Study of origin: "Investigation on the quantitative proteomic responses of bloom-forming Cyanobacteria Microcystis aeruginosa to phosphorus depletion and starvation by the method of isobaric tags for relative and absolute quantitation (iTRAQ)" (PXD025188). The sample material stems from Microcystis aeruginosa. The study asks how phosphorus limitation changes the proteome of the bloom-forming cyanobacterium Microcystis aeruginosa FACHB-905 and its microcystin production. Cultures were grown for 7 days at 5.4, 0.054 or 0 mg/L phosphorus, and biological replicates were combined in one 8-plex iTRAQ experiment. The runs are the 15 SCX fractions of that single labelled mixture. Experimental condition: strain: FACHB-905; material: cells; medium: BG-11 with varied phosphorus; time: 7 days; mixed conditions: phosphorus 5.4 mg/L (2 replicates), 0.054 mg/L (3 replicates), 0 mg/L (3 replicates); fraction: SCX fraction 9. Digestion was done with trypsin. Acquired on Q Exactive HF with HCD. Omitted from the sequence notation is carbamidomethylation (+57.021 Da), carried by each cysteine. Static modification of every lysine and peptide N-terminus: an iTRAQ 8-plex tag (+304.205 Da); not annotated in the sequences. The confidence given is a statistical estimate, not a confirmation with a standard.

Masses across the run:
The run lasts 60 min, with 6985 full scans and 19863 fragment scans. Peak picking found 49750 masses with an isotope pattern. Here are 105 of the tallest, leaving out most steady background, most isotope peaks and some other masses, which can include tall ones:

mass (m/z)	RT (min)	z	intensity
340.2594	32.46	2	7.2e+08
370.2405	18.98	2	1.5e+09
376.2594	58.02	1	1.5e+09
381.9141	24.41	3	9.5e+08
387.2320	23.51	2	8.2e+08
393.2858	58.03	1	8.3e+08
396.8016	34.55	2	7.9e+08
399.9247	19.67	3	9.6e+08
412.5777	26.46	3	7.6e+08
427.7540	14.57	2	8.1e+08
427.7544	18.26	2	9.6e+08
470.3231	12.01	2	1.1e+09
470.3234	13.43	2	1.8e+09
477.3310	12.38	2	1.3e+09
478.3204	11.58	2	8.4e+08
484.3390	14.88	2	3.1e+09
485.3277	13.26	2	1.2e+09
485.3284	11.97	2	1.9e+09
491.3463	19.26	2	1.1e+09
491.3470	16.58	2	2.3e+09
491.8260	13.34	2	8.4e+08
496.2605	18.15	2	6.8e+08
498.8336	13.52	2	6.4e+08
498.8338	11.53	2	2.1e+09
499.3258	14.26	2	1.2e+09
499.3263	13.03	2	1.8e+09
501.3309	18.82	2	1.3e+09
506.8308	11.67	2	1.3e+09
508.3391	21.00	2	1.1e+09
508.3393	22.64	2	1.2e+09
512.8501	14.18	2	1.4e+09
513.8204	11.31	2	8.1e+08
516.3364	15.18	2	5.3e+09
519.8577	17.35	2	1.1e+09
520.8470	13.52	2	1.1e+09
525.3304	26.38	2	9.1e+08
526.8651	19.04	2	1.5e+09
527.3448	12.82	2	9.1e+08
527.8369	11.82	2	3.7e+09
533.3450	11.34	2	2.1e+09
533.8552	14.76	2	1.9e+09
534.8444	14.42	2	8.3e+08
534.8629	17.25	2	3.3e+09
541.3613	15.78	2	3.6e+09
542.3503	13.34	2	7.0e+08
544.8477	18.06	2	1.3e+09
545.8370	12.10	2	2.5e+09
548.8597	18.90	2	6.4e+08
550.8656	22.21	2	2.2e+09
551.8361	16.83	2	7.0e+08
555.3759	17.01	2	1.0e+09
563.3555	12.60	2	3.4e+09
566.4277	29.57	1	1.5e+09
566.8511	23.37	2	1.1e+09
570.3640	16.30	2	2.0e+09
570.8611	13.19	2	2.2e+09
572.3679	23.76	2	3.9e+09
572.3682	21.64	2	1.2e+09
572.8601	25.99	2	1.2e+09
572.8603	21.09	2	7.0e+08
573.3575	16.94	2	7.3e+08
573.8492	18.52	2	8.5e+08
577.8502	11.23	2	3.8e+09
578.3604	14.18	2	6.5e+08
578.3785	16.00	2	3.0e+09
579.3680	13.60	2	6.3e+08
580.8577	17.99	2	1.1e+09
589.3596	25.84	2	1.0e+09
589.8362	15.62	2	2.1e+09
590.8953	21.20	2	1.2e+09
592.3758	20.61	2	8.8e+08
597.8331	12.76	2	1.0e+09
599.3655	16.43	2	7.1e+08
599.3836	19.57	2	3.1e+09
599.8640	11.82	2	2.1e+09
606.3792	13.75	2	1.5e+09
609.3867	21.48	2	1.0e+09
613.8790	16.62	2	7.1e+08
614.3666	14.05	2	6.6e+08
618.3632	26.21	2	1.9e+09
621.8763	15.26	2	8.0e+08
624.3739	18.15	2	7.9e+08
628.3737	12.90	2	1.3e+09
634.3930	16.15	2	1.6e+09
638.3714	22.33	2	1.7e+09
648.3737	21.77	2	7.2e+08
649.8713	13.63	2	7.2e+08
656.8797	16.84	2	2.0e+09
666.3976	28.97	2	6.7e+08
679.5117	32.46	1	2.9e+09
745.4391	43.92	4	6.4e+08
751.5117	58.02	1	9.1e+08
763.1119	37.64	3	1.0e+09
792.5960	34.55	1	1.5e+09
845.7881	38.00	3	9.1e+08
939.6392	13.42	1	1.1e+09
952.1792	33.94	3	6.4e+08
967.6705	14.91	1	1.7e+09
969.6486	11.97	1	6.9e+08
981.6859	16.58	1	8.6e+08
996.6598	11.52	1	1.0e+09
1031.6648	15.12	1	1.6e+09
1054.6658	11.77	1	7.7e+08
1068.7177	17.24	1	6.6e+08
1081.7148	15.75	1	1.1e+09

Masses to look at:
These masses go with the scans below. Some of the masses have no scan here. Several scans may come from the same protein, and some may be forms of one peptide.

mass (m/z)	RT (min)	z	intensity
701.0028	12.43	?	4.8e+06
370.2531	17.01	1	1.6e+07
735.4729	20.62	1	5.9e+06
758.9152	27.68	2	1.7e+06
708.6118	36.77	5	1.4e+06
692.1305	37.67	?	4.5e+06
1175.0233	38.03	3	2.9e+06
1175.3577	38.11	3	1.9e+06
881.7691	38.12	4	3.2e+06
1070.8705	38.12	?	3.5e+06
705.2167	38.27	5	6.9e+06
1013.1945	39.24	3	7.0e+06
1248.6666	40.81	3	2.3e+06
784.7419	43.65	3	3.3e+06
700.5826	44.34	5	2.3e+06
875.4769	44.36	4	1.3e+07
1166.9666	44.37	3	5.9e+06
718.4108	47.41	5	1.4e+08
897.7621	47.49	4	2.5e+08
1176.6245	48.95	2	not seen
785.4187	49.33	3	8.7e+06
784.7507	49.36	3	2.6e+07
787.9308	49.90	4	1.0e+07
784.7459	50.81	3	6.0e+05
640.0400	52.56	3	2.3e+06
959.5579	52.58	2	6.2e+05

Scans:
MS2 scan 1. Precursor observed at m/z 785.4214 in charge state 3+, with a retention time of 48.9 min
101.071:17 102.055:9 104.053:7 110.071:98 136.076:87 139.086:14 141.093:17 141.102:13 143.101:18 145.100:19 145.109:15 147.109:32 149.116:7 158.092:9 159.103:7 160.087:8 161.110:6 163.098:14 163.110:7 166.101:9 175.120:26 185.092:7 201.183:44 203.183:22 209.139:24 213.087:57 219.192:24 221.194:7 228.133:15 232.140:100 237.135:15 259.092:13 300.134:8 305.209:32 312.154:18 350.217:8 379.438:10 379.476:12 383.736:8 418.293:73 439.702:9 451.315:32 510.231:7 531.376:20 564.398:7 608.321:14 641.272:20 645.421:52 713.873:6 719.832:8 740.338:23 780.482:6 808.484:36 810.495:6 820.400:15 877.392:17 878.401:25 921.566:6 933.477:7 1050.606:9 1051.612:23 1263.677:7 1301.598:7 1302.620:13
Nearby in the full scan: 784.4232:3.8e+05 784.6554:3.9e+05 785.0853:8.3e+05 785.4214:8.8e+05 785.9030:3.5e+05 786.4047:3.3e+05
Candidates:
1. LLNYIEPDVIHVMYDGR with an M+3 precursor | 0.99
Source protein: ABC-transporter ATP-binding protein (MAE_23080, B0JGC5)
Fragment assignments: 175.120 -> y1 | 232.140 -> y2 | 510.231 -> y4 | 641.272 -> y5 | 740.338 -> y6 | 877.392 -> y7 | 418.293 -> b1 | 531.376 -> b2 | 645.421 -> b3 | 808.484 -> b4 | 921.566 -> b5 | 1050.606 -> b6 | 158.092 -> y1-NH3 | 185.092 -> internal-PD-CO | 209.139 -> internal-HV-CO | 213.087 -> internal-PD | 228.133 -> internal-LN | 237.135 -> internal-HV | 312.154 -> internal-PDV | 350.217 -> internal-VIH | 102.055 -> imm(E) | 104.053 -> imm(M) | 110.071 -> imm(H) | 136.076 -> imm(Y) | 305.209 -> tag ion | 878.401 -> y7 iso1 | 1051.612 -> b6 iso1

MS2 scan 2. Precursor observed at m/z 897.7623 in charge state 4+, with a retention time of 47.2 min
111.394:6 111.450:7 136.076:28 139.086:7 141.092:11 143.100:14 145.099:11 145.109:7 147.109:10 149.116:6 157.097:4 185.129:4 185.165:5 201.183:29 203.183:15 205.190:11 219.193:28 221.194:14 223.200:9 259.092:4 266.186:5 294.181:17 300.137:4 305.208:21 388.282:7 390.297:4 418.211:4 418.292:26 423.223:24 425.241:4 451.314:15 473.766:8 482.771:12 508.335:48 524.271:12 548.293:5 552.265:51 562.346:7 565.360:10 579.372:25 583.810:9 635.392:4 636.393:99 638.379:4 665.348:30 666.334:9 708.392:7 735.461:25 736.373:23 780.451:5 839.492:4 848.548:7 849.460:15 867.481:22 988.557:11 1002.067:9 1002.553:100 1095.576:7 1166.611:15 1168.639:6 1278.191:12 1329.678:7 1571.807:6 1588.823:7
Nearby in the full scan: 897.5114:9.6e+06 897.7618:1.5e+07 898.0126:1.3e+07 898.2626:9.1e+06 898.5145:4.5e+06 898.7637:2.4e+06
Candidates:
1. VADEDKEIFGKSEIEYEIQK with an M+1 precursor | 0.55
2. FTLNIRGDVQEVKTAMAAGIEAVNK | 0.15
3. other | 0.30
The fragments do not clearly separate these candidates.
Source protein: DNA-directed RNA polymerase subunit beta (rpoB, B0JGK6), if the peptide is right
Fragment assignments (best match): 451.314 -> y1 | 579.372 -> y2 | 548.293 -> y6-H2O 2+ | 562.346 -> a3 | 136.076 -> imm(Y)

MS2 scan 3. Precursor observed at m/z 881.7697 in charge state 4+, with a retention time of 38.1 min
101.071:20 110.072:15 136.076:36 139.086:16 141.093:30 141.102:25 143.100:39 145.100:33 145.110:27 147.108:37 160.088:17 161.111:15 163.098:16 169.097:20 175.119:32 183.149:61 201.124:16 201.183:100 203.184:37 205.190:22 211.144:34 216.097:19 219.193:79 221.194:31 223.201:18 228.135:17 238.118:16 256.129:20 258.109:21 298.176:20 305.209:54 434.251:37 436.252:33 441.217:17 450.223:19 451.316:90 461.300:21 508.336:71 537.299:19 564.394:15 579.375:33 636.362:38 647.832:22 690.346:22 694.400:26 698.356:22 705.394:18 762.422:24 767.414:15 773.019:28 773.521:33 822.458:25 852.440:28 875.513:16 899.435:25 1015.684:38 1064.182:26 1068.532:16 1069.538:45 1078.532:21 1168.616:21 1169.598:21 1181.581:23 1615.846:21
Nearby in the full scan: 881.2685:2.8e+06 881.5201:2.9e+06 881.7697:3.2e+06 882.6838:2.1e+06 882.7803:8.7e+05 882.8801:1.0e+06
Candidates:
1. MTVSESQNLTPASLVNPKPLVAAIK with an M+3 precursor | 0.70
2. MTVSESQNLTPASLVN(+0.98)PKPLVAAIK with an M+2 precursor | 0.15
Either deamidation, or the instrument picked a heavier isotope.
Source protein: DNA-directed RNA polymerase subunit beta (rpoB, B0JGK6)
Fragment assignments (best match): 451.316 -> y1 | 564.394 -> y2 | 1015.684 -> y7 | 508.336 -> y7 2+ | 773.019 -> y9 2+ | 436.252 -> b1 | 537.299 -> b2 | 636.362 -> b3 | 852.440 -> b5 | 1181.581 -> b8 | 705.394 -> b4-H2O | 238.118 -> internal-PAS-H2O | 256.129 -> internal-PAS | 101.071 -> imm(Q) | 305.209 -> tag ion | 773.521 -> y9 2+ iso1

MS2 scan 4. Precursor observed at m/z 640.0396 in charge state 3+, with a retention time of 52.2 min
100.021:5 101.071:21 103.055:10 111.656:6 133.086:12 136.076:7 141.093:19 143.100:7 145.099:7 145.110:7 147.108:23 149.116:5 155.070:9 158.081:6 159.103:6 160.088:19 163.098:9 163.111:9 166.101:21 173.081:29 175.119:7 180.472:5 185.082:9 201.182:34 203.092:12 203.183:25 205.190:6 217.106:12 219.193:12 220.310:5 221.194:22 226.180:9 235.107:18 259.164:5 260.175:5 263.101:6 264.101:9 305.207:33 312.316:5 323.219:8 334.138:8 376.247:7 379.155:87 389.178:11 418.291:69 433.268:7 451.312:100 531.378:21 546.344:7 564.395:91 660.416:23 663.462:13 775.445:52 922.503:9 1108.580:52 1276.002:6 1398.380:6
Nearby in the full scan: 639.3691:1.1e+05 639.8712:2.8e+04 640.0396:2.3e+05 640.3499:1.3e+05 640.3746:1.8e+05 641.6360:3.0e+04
Candidates:
1. ILEDFADFVIK | 0.99
Source protein: Heat shock protein DnaJ-like (MAE_24530, B0JHC3)
Fragment assignments: 451.312 -> y1 | 564.395 -> y2 | 663.462 -> y3 | 418.291 -> b1 | 531.378 -> b2 | 660.416 -> b3 | 775.445 -> b4 | 922.503 -> b5 | 1108.580 -> b7 | 235.107 -> internal-DF-CO | 263.101 -> internal-DF | 334.138 -> internal-DFA | 305.207 -> tag ion

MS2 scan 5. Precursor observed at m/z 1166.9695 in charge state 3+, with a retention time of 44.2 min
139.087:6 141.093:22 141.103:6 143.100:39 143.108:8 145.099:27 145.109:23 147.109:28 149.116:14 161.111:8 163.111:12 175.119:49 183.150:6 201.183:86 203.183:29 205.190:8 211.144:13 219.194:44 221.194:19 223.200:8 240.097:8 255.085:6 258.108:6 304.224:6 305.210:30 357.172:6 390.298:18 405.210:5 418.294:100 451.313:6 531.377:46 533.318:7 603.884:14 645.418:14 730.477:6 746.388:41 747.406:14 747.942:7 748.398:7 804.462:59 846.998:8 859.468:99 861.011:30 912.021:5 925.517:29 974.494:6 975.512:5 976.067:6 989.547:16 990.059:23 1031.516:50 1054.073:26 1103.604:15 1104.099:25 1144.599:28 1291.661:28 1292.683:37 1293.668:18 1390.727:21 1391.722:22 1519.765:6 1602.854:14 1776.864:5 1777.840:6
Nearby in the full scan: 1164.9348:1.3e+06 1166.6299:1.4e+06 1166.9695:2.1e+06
Candidates:
1. LINKETGENIEQEVFIGDLPLMTER with an M+2 precursor | 0.99
Source protein: DNA-directed RNA polymerase subunit beta (rpoB, B0JGK6)
Fragment assignments: 175.119 -> y1 | 405.210 -> y3 | 746.388 -> y6 | 859.468 -> y7 | 974.494 -> y8 | 1031.516 -> y9 | 1144.599 -> y10 | 1291.661 -> y11 | 1390.727 -> y12 | 1519.765 -> y13 | 1776.864 -> y15 | 418.294 -> b1 | 531.377 -> b2 | 645.418 -> b3 | 603.884 -> b5 2+ | 804.462 -> b9 2+ | 861.011 -> b10 2+ | 925.517 -> b11 2+ | 989.547 -> b12 2+ | 1054.073 -> b13 2+ | 1103.604 -> b14 2+ | 390.298 -> a1 | 183.150 -> internal-LP-CO | 211.144 -> internal-LP | 240.097 -> internal-EQ-H2O | 258.108 -> internal-EQ | 357.172 -> internal-ENI | 305.210 -> tag ion | 1104.099 -> b14 2+ iso1 | 1391.722 -> y12 iso1

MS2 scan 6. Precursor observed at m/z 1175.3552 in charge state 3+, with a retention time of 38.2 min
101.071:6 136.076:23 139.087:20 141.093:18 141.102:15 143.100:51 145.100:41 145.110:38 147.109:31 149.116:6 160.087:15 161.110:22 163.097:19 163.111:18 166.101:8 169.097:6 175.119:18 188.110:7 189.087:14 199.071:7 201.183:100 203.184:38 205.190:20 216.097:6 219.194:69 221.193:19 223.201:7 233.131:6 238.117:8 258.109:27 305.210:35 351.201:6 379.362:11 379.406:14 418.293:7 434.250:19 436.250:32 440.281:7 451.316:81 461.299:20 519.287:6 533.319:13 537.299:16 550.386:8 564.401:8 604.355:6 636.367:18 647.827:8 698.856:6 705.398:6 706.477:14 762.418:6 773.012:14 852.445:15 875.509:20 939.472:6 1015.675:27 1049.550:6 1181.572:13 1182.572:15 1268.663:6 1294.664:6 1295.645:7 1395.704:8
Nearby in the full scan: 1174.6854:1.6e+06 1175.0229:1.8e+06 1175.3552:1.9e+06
Candidates:
1. MTVSESQNLTPASLVNPKPLVAAIK with an M+3 precursor | 0.90
2. MTVSESQNLTPASLVN(+0.98)PKPLVAAIK with an M+2 precursor | 0.05
Either deamidation, or the instrument picked a heavier isotope.
Source protein: DNA-directed RNA polymerase subunit beta (rpoB, B0JGK6)
Fragment assignments (best match): 451.316 -> y1 | 564.401 -> y2 | 706.477 -> y4 | 1015.675 -> y7 | 773.012 -> y9 2+ | 436.250 -> b1 | 537.299 -> b2 | 636.367 -> b3 | 852.445 -> b5 | 939.472 -> b6 | 1181.572 -> b8 | 1294.664 -> b9 | 1395.704 -> b10 | 519.287 -> b2-H2O | 101.071 -> imm(Q) | 305.210 -> tag ion | 1182.572 -> b8 iso1

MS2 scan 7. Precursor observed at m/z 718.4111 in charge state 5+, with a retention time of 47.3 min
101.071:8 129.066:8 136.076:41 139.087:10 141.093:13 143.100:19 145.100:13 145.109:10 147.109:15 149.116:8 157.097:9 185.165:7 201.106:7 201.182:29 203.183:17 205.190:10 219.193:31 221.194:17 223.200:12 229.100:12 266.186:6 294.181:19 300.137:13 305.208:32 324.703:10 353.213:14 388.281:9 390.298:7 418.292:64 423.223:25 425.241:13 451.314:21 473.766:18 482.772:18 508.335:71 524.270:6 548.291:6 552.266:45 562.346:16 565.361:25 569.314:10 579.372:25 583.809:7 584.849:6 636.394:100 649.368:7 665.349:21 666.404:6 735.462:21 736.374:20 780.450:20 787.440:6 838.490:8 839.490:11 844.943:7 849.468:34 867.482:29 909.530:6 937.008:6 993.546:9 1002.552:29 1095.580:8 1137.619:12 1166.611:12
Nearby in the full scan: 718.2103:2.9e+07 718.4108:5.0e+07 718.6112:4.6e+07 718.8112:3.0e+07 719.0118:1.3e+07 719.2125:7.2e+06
Candidates:
1. VADEDKEIFGKSEIEYEIQK with an M+1 precursor | 0.45
2. FTLNIRGDVQEVKTAMAAGIEAVNK | 0.20
3. other | 0.35
The fragments do not clearly separate these candidates.
Source protein: DNA-directed RNA polymerase subunit beta (rpoB, B0JGK6), if the peptide is right
Fragment assignments (best match): 451.314 -> y1 | 579.372 -> y2 | 1095.580 -> y6-H2O | 562.346 -> a3 | 101.071 -> imm(Q) | 136.076 -> imm(Y)

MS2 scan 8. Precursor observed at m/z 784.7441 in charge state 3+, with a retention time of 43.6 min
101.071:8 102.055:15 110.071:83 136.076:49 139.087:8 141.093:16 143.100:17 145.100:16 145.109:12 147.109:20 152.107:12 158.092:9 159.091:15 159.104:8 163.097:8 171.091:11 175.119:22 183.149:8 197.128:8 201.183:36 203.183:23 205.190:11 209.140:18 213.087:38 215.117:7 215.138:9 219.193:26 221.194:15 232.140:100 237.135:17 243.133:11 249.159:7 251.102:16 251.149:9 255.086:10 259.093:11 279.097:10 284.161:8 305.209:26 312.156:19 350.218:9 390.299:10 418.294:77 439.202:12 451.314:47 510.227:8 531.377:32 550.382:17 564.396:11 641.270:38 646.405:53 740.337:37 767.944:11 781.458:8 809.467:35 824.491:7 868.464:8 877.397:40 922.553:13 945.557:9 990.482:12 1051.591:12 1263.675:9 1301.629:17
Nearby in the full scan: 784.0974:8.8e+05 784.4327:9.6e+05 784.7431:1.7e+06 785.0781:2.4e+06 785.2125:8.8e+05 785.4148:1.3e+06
Candidates:
1. LLN(+0.98)YIEPDVIHVMYDGR | 0.99
Source protein: ABC-transporter ATP-binding protein (MAE_23080, B0JGC5)
Fragment assignments: 175.119 -> y1 | 232.140 -> y2 | 510.227 -> y4 | 641.270 -> y5 | 740.337 -> y6 | 877.397 -> y7 | 439.202 -> y7 2+ | 990.482 -> y8 | 1301.629 -> y11 | 418.294 -> b1 | 531.377 -> b2 | 646.405 -> b3 | 809.467 -> b4 | 922.553 -> b5 | 1051.591 -> b6 | 1263.675 -> b8 | 158.092 -> y1-NH3 | 215.117 -> y2-NH3 | 390.299 -> a1 | 209.140 -> internal-HV-CO | 213.087 -> internal-PD | 215.138 -> internal-IE-CO | 237.135 -> internal-HV | 243.133 -> internal-IE | 251.102 -> internal-N(+0.98)Y-CO | 251.149 -> internal-IH | 279.097 -> internal-N(+0.98)Y | 312.156 -> internal-PDV | 350.218 -> internal-VIH | 102.055 -> imm(E) | 110.071 -> imm(H) | 136.076 -> imm(Y)

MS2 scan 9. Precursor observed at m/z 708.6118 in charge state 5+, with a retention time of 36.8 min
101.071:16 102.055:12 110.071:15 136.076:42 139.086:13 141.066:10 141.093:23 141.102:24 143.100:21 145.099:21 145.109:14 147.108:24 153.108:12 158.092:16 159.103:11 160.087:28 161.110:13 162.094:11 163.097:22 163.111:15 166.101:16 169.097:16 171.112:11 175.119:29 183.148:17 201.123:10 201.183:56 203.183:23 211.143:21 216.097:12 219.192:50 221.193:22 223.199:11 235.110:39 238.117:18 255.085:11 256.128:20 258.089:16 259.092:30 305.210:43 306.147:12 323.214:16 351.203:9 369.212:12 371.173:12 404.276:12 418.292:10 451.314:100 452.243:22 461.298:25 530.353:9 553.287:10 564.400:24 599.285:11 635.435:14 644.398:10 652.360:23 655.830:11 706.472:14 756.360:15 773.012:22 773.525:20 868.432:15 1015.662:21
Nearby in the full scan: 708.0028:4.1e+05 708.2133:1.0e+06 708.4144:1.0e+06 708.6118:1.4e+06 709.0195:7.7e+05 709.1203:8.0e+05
Candidates:
1. M(+15.99)TVSESQNLTPASLVN(+0.98)PKPLVAAIK with an M+1 precursor | 0.45
2. M(+15.99)TVSESQNLTPASLVNPKPLVAAIK with an M+2 precursor | 0.40
Either deamidation, or the instrument picked a heavier isotope.
Source protein: DNA-directed RNA polymerase subunit beta (rpoB, B0JGK6)
Fragment assignments (best match): 451.314 -> y1 | 564.400 -> y2 | 635.435 -> y3 | 706.472 -> y4 | 1015.662 -> y7 | 773.012 -> y9 2+ | 452.243 -> b1 | 553.287 -> b2 | 652.360 -> b3 | 868.432 -> b5 | 238.117 -> internal-PAS-H2O | 256.128 -> internal-PAS | 369.212 -> internal-PASL | 101.071 -> imm(Q) | 102.055 -> imm(E) | 305.210 -> tag ion

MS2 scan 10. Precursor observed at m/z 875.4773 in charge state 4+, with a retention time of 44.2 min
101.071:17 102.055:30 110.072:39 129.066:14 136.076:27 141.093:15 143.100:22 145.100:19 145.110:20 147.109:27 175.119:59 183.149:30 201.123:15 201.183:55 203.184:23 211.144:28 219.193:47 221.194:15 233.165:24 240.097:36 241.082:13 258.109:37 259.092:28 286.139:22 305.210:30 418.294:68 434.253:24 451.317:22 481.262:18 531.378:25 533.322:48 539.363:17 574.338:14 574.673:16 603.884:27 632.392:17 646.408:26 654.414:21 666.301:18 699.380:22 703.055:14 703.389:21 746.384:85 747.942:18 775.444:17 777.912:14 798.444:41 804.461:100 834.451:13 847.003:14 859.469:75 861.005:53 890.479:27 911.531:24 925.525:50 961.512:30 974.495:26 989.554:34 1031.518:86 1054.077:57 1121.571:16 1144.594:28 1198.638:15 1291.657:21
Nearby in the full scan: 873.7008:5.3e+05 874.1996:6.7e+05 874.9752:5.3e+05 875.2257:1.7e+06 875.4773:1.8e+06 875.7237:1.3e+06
Candidates:
1. LINKETGENIEQEVFIGDLPLMTER with an M+2 precursor | 0.99
Source protein: DNA-directed RNA polymerase subunit beta (rpoB, B0JGK6)
Fragment assignments: 175.119 -> y1 | 746.384 -> y6 | 859.469 -> y7 | 974.495 -> y8 | 1031.518 -> y9 | 1144.594 -> y10 | 1291.657 -> y11 | 418.294 -> b1 | 531.378 -> b2 | 539.363 -> b4 2+ | 603.884 -> b5 2+ | 654.414 -> b6 2+ | 804.461 -> b9 2+ | 861.005 -> b10 2+ | 925.525 -> b11 2+ | 989.554 -> b12 2+ | 1054.077 -> b13 2+ | 183.149 -> internal-LP-CO | 211.144 -> internal-LP | 240.097 -> internal-EQ-H2O | 258.109 -> internal-EQ | 286.139 -> internal-IGD | 101.071 -> imm(Q) | 102.055 -> imm(E) | 305.210 -> tag ion

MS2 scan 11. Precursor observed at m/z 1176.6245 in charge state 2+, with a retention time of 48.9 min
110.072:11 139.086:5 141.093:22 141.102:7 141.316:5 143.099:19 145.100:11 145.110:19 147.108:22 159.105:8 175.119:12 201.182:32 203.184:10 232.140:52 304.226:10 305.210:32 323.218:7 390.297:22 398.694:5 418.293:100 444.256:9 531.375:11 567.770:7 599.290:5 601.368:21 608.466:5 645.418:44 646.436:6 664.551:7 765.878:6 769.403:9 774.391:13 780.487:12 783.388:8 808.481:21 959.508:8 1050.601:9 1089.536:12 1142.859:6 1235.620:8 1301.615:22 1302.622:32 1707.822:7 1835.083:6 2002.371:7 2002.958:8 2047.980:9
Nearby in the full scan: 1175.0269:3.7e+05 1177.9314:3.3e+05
Candidates:
1. LLNYIEPDVIHVMYDGR with an M+1 precursor | 0.99
Source protein: ABC-transporter ATP-binding protein (MAE_23080, B0JGC5)
Fragment assignments: 175.119 -> y1 | 232.140 -> y2 | 1089.536 -> y9 | 1301.615 -> y11 | 418.293 -> b1 | 531.375 -> b2 | 645.418 -> b3 | 808.481 -> b4 | 1050.601 -> b6 | 390.297 -> a1 | 780.487 -> a4 | 110.072 -> imm(H) | 305.210 -> tag ion | 1302.622 -> y11 iso1

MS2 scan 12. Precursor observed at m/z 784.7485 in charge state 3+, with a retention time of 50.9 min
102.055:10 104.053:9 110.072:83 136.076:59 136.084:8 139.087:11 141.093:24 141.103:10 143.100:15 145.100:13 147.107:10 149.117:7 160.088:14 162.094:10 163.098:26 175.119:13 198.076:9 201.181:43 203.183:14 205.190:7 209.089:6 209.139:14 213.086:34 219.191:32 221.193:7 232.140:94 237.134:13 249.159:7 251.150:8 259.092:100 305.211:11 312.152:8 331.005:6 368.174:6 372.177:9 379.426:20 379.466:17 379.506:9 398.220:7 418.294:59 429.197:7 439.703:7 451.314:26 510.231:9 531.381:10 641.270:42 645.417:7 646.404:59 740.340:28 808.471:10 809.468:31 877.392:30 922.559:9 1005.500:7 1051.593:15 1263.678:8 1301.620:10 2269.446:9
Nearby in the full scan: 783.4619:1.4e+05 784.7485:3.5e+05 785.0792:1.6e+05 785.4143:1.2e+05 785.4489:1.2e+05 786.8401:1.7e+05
The same precursor as scan 8, but 7 min later. Recurring here: scan 8's b8, y1, y2, y4, y5, y6, y7 and y11.
Candidates:
1. LLN(+0.98)YIEPDVIHVMYDGR | 0.99
Source protein: ABC-transporter ATP-binding protein (MAE_23080, B0JGC5)
Fragment assignments: 175.119 -> y1 | 232.140 -> y2 | 510.231 -> y4 | 641.270 -> y5 | 740.340 -> y6 | 877.392 -> y7 | 1301.620 -> y11 | 418.294 -> b1 | 531.381 -> b2 | 646.404 -> b3 | 809.468 -> b4 | 922.559 -> b5 | 1051.593 -> b6 | 1263.678 -> b8 | 209.139 -> internal-HV-CO | 213.086 -> internal-PD | 237.134 -> internal-HV | 251.150 -> internal-IH | 368.174 -> internal-HVM | 102.055 -> imm(E) | 104.053 -> imm(M) | 110.072 -> imm(H) | 136.076 -> imm(Y) | 305.211 -> tag ion

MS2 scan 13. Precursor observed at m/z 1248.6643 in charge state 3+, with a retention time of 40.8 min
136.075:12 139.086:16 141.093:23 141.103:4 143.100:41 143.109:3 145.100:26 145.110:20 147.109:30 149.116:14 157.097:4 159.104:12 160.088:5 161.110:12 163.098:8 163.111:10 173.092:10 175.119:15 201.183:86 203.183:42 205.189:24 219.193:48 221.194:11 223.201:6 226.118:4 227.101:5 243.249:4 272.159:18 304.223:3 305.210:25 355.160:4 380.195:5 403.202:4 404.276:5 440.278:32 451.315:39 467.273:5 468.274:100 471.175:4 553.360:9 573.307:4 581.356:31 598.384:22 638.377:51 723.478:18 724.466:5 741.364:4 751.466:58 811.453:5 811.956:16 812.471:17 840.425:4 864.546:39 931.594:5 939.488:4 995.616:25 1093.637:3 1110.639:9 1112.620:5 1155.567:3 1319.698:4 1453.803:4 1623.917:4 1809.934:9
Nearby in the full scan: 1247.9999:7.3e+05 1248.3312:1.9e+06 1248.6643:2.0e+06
Candidates:
1. YIGILPEEDYEQGKDCIN(+0.98)GINIFK with an M+2 precursor | 0.90
Source protein: Heat shock protein DnaJ-like (MAE_24530, B0JHC3)
Fragment assignments: 451.315 -> y1 | 598.384 -> y2 | 995.616 -> y6 | 1110.639 -> y7 | 468.274 -> b1 | 581.356 -> b2 | 638.377 -> b3 | 751.466 -> b4 | 864.546 -> b5 | 440.278 -> a1 | 553.360 -> a2 | 136.075 -> imm(Y) | 305.210 -> tag ion

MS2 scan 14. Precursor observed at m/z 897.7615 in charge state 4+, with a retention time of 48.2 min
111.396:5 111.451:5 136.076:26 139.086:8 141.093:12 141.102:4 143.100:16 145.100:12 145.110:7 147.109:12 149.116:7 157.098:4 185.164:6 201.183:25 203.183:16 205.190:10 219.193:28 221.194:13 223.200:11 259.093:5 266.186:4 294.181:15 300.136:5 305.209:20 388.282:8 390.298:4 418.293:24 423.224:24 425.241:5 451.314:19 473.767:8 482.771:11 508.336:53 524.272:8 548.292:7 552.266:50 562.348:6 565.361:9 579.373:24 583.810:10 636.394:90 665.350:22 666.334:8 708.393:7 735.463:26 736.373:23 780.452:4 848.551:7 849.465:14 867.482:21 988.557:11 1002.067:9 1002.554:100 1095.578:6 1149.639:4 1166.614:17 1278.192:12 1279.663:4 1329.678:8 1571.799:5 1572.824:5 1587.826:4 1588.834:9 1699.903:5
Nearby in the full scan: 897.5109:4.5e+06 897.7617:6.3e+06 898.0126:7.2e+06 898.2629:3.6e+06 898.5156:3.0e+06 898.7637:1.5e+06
Candidates:
1. VADEDKEIFGKSEIEYEIQK with an M+1 precursor | 0.55
2. FTLNIRGDVQEVKTAMAAGIEAVNK | 0.15
3. other | 0.30
The fragments do not clearly separate these candidates.
Source protein: DNA-directed RNA polymerase subunit beta (rpoB, B0JGK6), if the peptide is right
Fragment assignments (best match): 451.314 -> y1 | 579.373 -> y2 | 1095.578 -> y6-H2O | 548.292 -> y6-H2O 2+ | 562.348 -> a3 | 136.076 -> imm(Y)

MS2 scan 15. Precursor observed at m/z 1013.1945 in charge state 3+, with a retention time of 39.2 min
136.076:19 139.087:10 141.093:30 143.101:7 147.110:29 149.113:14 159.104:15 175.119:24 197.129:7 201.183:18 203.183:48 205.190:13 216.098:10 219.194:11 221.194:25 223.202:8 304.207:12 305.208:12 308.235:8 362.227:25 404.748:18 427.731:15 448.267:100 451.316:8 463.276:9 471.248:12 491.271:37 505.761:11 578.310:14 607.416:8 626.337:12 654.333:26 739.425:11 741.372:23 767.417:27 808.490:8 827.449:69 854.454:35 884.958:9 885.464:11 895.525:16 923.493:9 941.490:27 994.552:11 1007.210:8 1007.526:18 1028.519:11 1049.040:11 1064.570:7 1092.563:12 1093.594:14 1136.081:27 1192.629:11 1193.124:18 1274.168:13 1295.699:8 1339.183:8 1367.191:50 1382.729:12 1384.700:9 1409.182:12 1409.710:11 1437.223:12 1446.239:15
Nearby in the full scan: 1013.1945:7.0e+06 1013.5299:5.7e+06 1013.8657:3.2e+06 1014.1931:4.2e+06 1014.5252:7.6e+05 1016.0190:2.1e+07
Candidates: no peptide assigned

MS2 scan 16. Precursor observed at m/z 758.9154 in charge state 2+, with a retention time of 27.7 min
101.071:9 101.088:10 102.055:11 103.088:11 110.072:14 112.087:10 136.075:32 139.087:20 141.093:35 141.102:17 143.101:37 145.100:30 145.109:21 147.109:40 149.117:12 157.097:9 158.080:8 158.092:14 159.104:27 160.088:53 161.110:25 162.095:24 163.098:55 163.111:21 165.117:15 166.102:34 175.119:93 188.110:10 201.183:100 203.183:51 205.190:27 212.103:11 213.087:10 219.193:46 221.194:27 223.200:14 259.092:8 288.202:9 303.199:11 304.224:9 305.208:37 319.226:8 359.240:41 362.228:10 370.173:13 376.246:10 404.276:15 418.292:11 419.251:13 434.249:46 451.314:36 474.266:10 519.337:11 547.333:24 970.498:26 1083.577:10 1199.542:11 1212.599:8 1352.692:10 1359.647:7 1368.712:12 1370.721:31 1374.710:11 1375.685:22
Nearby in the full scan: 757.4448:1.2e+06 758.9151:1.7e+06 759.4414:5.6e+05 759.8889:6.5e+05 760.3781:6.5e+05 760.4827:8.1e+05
Candidates:
1. EIPNVGEDALR | 0.99
Source protein: DNA-directed RNA polymerase subunit beta (rpoB, B0JGK6)
Fragment assignments: 175.119 -> y1 | 288.202 -> y2 | 359.240 -> y3 | 474.266 -> y4 | 970.498 -> y9 | 1083.577 -> y10 | 434.249 -> b1 | 547.333 -> b2 | 158.092 -> y1-NH3 | 1212.599 -> b9-NH3 | 519.337 -> a2 | 102.055 -> imm(E) | 112.087 -> imm(R-NH3)

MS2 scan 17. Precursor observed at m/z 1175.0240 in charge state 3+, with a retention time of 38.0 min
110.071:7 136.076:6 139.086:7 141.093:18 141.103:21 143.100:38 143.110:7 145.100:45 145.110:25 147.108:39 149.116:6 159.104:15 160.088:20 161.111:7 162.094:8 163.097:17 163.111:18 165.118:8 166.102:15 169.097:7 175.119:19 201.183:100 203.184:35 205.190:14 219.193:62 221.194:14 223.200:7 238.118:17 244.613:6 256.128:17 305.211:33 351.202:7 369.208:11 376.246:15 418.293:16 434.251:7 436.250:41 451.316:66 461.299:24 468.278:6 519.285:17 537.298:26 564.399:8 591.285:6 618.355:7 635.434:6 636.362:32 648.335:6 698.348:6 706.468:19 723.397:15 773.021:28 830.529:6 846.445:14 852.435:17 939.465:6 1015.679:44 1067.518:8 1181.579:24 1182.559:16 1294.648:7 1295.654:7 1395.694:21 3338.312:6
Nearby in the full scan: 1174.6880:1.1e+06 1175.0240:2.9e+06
Candidates:
1. MTVSESQNLTPASLVNPKPLVAAIK with an M+2 precursor | 0.75
2. MTVSESQNLTPASLVN(+0.98)PKPLVAAIK with an M+1 precursor | 0.25
Either deamidation, or the instrument picked a heavier isotope.
Source protein: DNA-directed RNA polymerase subunit beta (rpoB, B0JGK6)
Fragment assignments (best match): 451.316 -> y1 | 564.399 -> y2 | 635.434 -> y3 | 706.468 -> y4 | 1015.679 -> y7 | 773.021 -> y9 2+ | 436.250 -> b1 | 537.298 -> b2 | 636.362 -> b3 | 723.397 -> b4 | 852.435 -> b5 | 939.465 -> b6 | 1067.518 -> b7 | 1181.579 -> b8 | 1294.648 -> b9 | 1395.694 -> b10 | 519.285 -> b2-H2O | 618.355 -> b3-H2O | 238.118 -> internal-PAS-H2O | 256.128 -> internal-PAS | 369.208 -> internal-PASL | 468.278 -> internal-PASLV | 305.211 -> tag ion | 1295.654 -> b9 iso1

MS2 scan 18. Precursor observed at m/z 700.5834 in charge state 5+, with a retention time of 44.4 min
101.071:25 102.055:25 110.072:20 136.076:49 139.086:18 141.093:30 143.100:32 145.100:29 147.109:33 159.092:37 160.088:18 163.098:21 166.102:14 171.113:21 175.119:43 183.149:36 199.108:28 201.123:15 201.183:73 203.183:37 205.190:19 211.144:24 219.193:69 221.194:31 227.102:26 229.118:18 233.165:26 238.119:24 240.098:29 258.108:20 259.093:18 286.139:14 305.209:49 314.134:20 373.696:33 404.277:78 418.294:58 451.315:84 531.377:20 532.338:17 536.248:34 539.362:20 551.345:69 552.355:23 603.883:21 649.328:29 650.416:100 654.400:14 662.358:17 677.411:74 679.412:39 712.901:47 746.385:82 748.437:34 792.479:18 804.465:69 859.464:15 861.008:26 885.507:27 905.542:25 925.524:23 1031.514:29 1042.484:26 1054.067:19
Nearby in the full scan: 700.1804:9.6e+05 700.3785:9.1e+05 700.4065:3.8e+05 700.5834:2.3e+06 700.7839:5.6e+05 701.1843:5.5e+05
Candidates:
1. LINKETGENIEQEVFIGDLPLMTER with an M+2 precursor | 0.98
Source protein: DNA-directed RNA polymerase subunit beta (rpoB, B0JGK6)
Fragment assignments: 175.119 -> y1 | 536.248 -> y4 | 649.328 -> y5 | 746.385 -> y6 | 373.696 -> y6 2+ | 859.464 -> y7 | 1031.514 -> y9 | 418.294 -> b1 | 531.377 -> b2 | 539.362 -> b4 2+ | 603.883 -> b5 2+ | 654.400 -> b6 2+ | 804.465 -> b9 2+ | 861.008 -> b10 2+ | 925.524 -> b11 2+ | 1054.067 -> b13 2+ | 286.139 -> internal-IGD | 101.071 -> imm(Q) | 102.055 -> imm(E) | 305.209 -> tag ion

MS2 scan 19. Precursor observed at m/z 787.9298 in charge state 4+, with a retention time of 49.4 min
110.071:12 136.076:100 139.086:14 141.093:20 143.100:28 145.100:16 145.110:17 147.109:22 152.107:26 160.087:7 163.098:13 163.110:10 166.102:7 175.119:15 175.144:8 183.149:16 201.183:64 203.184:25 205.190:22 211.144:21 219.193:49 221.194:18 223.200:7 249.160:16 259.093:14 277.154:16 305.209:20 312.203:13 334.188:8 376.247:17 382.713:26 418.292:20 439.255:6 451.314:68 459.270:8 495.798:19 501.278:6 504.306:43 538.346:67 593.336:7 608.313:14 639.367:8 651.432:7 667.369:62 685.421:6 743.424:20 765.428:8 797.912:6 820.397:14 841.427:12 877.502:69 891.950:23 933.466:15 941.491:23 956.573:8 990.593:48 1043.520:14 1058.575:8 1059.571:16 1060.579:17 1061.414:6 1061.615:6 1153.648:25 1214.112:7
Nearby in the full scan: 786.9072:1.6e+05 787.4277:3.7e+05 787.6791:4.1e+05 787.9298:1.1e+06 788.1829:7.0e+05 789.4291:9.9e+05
Candidates:
1. AQYPLIYLVTSEEERAEEAISK with an M+1 precursor | 0.99
Source protein: Uncharacterized AAA domain-containing protein ycf46 (MAE_26800, B0JIK4)
Fragment assignments: 451.314 -> y1 | 538.346 -> y2 | 651.432 -> y3 | 797.912 -> y11 2+ | 841.427 -> y12 2+ | 891.950 -> y13 2+ | 941.491 -> y14 2+ | 376.247 -> b1 | 504.306 -> b2 | 667.369 -> b3 | 877.502 -> b5 | 990.593 -> b6 | 1153.648 -> b7 | 639.367 -> a3 | 183.149 -> internal-PL-CO | 211.144 -> internal-PL | 249.160 -> internal-IY-CO | 259.093 -> internal-EE | 277.154 -> internal-IY | 136.076 -> imm(Y) | 305.209 -> tag ion

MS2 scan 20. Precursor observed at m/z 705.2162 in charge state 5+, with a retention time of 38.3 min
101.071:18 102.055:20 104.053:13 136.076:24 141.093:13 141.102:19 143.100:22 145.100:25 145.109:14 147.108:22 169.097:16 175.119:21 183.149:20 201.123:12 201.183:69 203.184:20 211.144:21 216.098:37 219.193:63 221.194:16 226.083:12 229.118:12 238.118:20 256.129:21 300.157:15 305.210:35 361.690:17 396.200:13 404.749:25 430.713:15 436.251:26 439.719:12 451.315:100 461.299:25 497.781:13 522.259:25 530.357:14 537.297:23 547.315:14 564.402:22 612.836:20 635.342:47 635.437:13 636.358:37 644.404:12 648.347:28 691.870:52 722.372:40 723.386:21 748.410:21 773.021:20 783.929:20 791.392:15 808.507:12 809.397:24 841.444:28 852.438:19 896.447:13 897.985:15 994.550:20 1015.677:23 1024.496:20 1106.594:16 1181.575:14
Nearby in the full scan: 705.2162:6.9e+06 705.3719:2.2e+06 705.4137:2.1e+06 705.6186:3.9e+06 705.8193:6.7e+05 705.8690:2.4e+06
Candidates:
1. MTVSESQNLTPASLVNPKPLVAAIK with an M+1 precursor | 0.80
2. MTVSESQNLTPASLVN(+0.98)PKPLVAAIK | 0.05
Either deamidation, or the instrument picked a heavier isotope.
Source protein: DNA-directed RNA polymerase subunit beta (rpoB, B0JGK6)
Fragment assignments (best match): 451.315 -> y1 | 564.402 -> y2 | 635.437 -> y3 | 1015.677 -> y7 | 773.021 -> y9 2+ | 436.251 -> b1 | 537.297 -> b2 | 636.358 -> b3 | 852.438 -> b5 | 1181.575 -> b8 | 238.118 -> internal-PAS-H2O | 256.129 -> internal-PAS | 644.404 -> internal-NPK | 101.071 -> imm(Q) | 102.055 -> imm(E) | 104.053 -> imm(M) | 305.210 -> tag ion

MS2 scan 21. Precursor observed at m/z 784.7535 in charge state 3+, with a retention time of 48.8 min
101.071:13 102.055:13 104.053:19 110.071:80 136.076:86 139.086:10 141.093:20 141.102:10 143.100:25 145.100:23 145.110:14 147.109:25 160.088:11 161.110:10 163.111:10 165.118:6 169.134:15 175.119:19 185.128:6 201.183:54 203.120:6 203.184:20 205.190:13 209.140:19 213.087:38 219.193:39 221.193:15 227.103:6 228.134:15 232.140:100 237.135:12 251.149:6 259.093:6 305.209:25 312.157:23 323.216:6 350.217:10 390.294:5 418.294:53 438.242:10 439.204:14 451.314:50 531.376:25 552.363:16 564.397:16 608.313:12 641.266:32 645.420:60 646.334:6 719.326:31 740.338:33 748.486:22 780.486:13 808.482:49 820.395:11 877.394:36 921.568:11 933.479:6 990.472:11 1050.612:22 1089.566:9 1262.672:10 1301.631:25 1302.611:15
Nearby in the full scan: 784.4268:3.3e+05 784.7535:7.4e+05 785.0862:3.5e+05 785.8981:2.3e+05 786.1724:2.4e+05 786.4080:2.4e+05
Candidates:
1. LLNYIEPDVIHVMYDGR with an M+1 precursor | 0.99
Source protein: ABC-transporter ATP-binding protein (MAE_23080, B0JGC5)
Fragment assignments: 175.119 -> y1 | 232.140 -> y2 | 641.266 -> y5 | 740.338 -> y6 | 877.394 -> y7 | 439.204 -> y7 2+ | 990.472 -> y8 | 1089.566 -> y9 | 1301.631 -> y11 | 418.294 -> b1 | 531.376 -> b2 | 645.420 -> b3 | 808.482 -> b4 | 921.568 -> b5 | 1050.612 -> b6 | 1262.672 -> b8 | 390.294 -> a1 | 780.486 -> a4 | 209.140 -> internal-HV-CO | 213.087 -> internal-PD | 227.103 -> internal-EP | 228.134 -> internal-LN | 237.135 -> internal-HV | 251.149 -> internal-IH | 312.157 -> internal-PDV | 350.217 -> internal-VIH | 102.055 -> imm(E) | 104.053 -> imm(M) | 110.071 -> imm(H) | 136.076 -> imm(Y) | 305.209 -> tag ion

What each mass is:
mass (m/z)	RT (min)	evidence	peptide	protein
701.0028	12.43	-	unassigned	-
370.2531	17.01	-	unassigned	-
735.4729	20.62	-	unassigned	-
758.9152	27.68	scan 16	EIPNVGEDALR	rpoB
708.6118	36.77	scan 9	M(+15.99)TVSESQNLTPASLVN(+0.98)PKPLVAAIK with an M+1 precursor (uncertain)	rpoB
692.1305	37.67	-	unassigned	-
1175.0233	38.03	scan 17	MTVSESQNLTPASLVNPKPLVAAIK with an M+2 precursor (uncertain)	rpoB
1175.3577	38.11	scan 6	MTVSESQNLTPASLVNPKPLVAAIK with an M+3 precursor	rpoB
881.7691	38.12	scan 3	MTVSESQNLTPASLVNPKPLVAAIK with an M+3 precursor (uncertain)	rpoB
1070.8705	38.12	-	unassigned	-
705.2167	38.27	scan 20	MTVSESQNLTPASLVNPKPLVAAIK with an M+1 precursor (uncertain)	rpoB
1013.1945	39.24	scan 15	unassigned	-
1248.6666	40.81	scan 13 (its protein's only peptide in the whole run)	YIGILPEEDYEQGKDCIN(+0.98)GINIFK with an M+2 precursor	Heat shock protein DnaJ-like (B0JHC3) (rests on one peptide)
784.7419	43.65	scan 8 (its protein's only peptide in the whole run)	LLN(+0.98)YIEPDVIHVMYDGR	ABC-transporter ATP-binding protein (B0JGC5) (rests on one peptide)
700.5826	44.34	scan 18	LINKETGENIEQEVFIGDLPLMTER with an M+2 precursor	rpoB
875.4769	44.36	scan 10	LINKETGENIEQEVFIGDLPLMTER with an M+2 precursor	rpoB
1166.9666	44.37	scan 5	LINKETGENIEQEVFIGDLPLMTER with an M+2 precursor	rpoB
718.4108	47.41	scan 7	VADEDKEIFGKSEIEYEIQK with an M+1 precursor (only a guess)	rpoB, if the peptide is right
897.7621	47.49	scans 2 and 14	VADEDKEIFGKSEIEYEIQK with an M+1 precursor (uncertain)	rpoB, if the peptide is right
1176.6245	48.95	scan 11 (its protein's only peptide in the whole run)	LLNYIEPDVIHVMYDGR with an M+1 precursor	ABC-transporter ATP-binding protein (B0JGC5) (rests on one peptide)
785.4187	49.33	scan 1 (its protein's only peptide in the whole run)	LLNYIEPDVIHVMYDGR with an M+3 precursor	ABC-transporter ATP-binding protein (B0JGC5) (rests on one peptide)
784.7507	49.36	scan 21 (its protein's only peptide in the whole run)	LLNYIEPDVIHVMYDGR with an M+1 precursor	ABC-transporter ATP-binding protein (B0JGC5) (rests on one peptide)
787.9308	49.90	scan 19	AQYPLIYLVTSEEERAEEAISK with an M+1 precursor	Uncharacterized AAA domain-containing protein ycf46 (B0JIK4)
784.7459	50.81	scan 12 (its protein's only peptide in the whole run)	LLN(+0.98)YIEPDVIHVMYDGR	ABC-transporter ATP-binding protein (B0JGC5) (rests on one peptide)
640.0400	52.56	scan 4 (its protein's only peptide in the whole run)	ILEDFADFVIK	Heat shock protein DnaJ-like (B0JHC3) (rests on one peptide)
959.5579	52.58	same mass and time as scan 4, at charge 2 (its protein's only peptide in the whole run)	ILEDFADFVIK	Heat shock protein DnaJ-like (B0JHC3) (rests on one peptide)

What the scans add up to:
- Scans 3, 5, 6, 9, 10, 16, 17, 18 and 20: 3 peptides of DNA-directed RNA polymerase subunit beta (rpoB, B0JGK6). These scans cover residues 91-115, 341-365 and 717-727 of its 1111 residues. Scans 2, 7 and 14 may belong here too.
- Scans 4 and 13: 2 peptides of Heat shock protein DnaJ-like (MAE_24530, B0JHC3). These scans cover residues 27-37 and 118-141 of its 200 residues.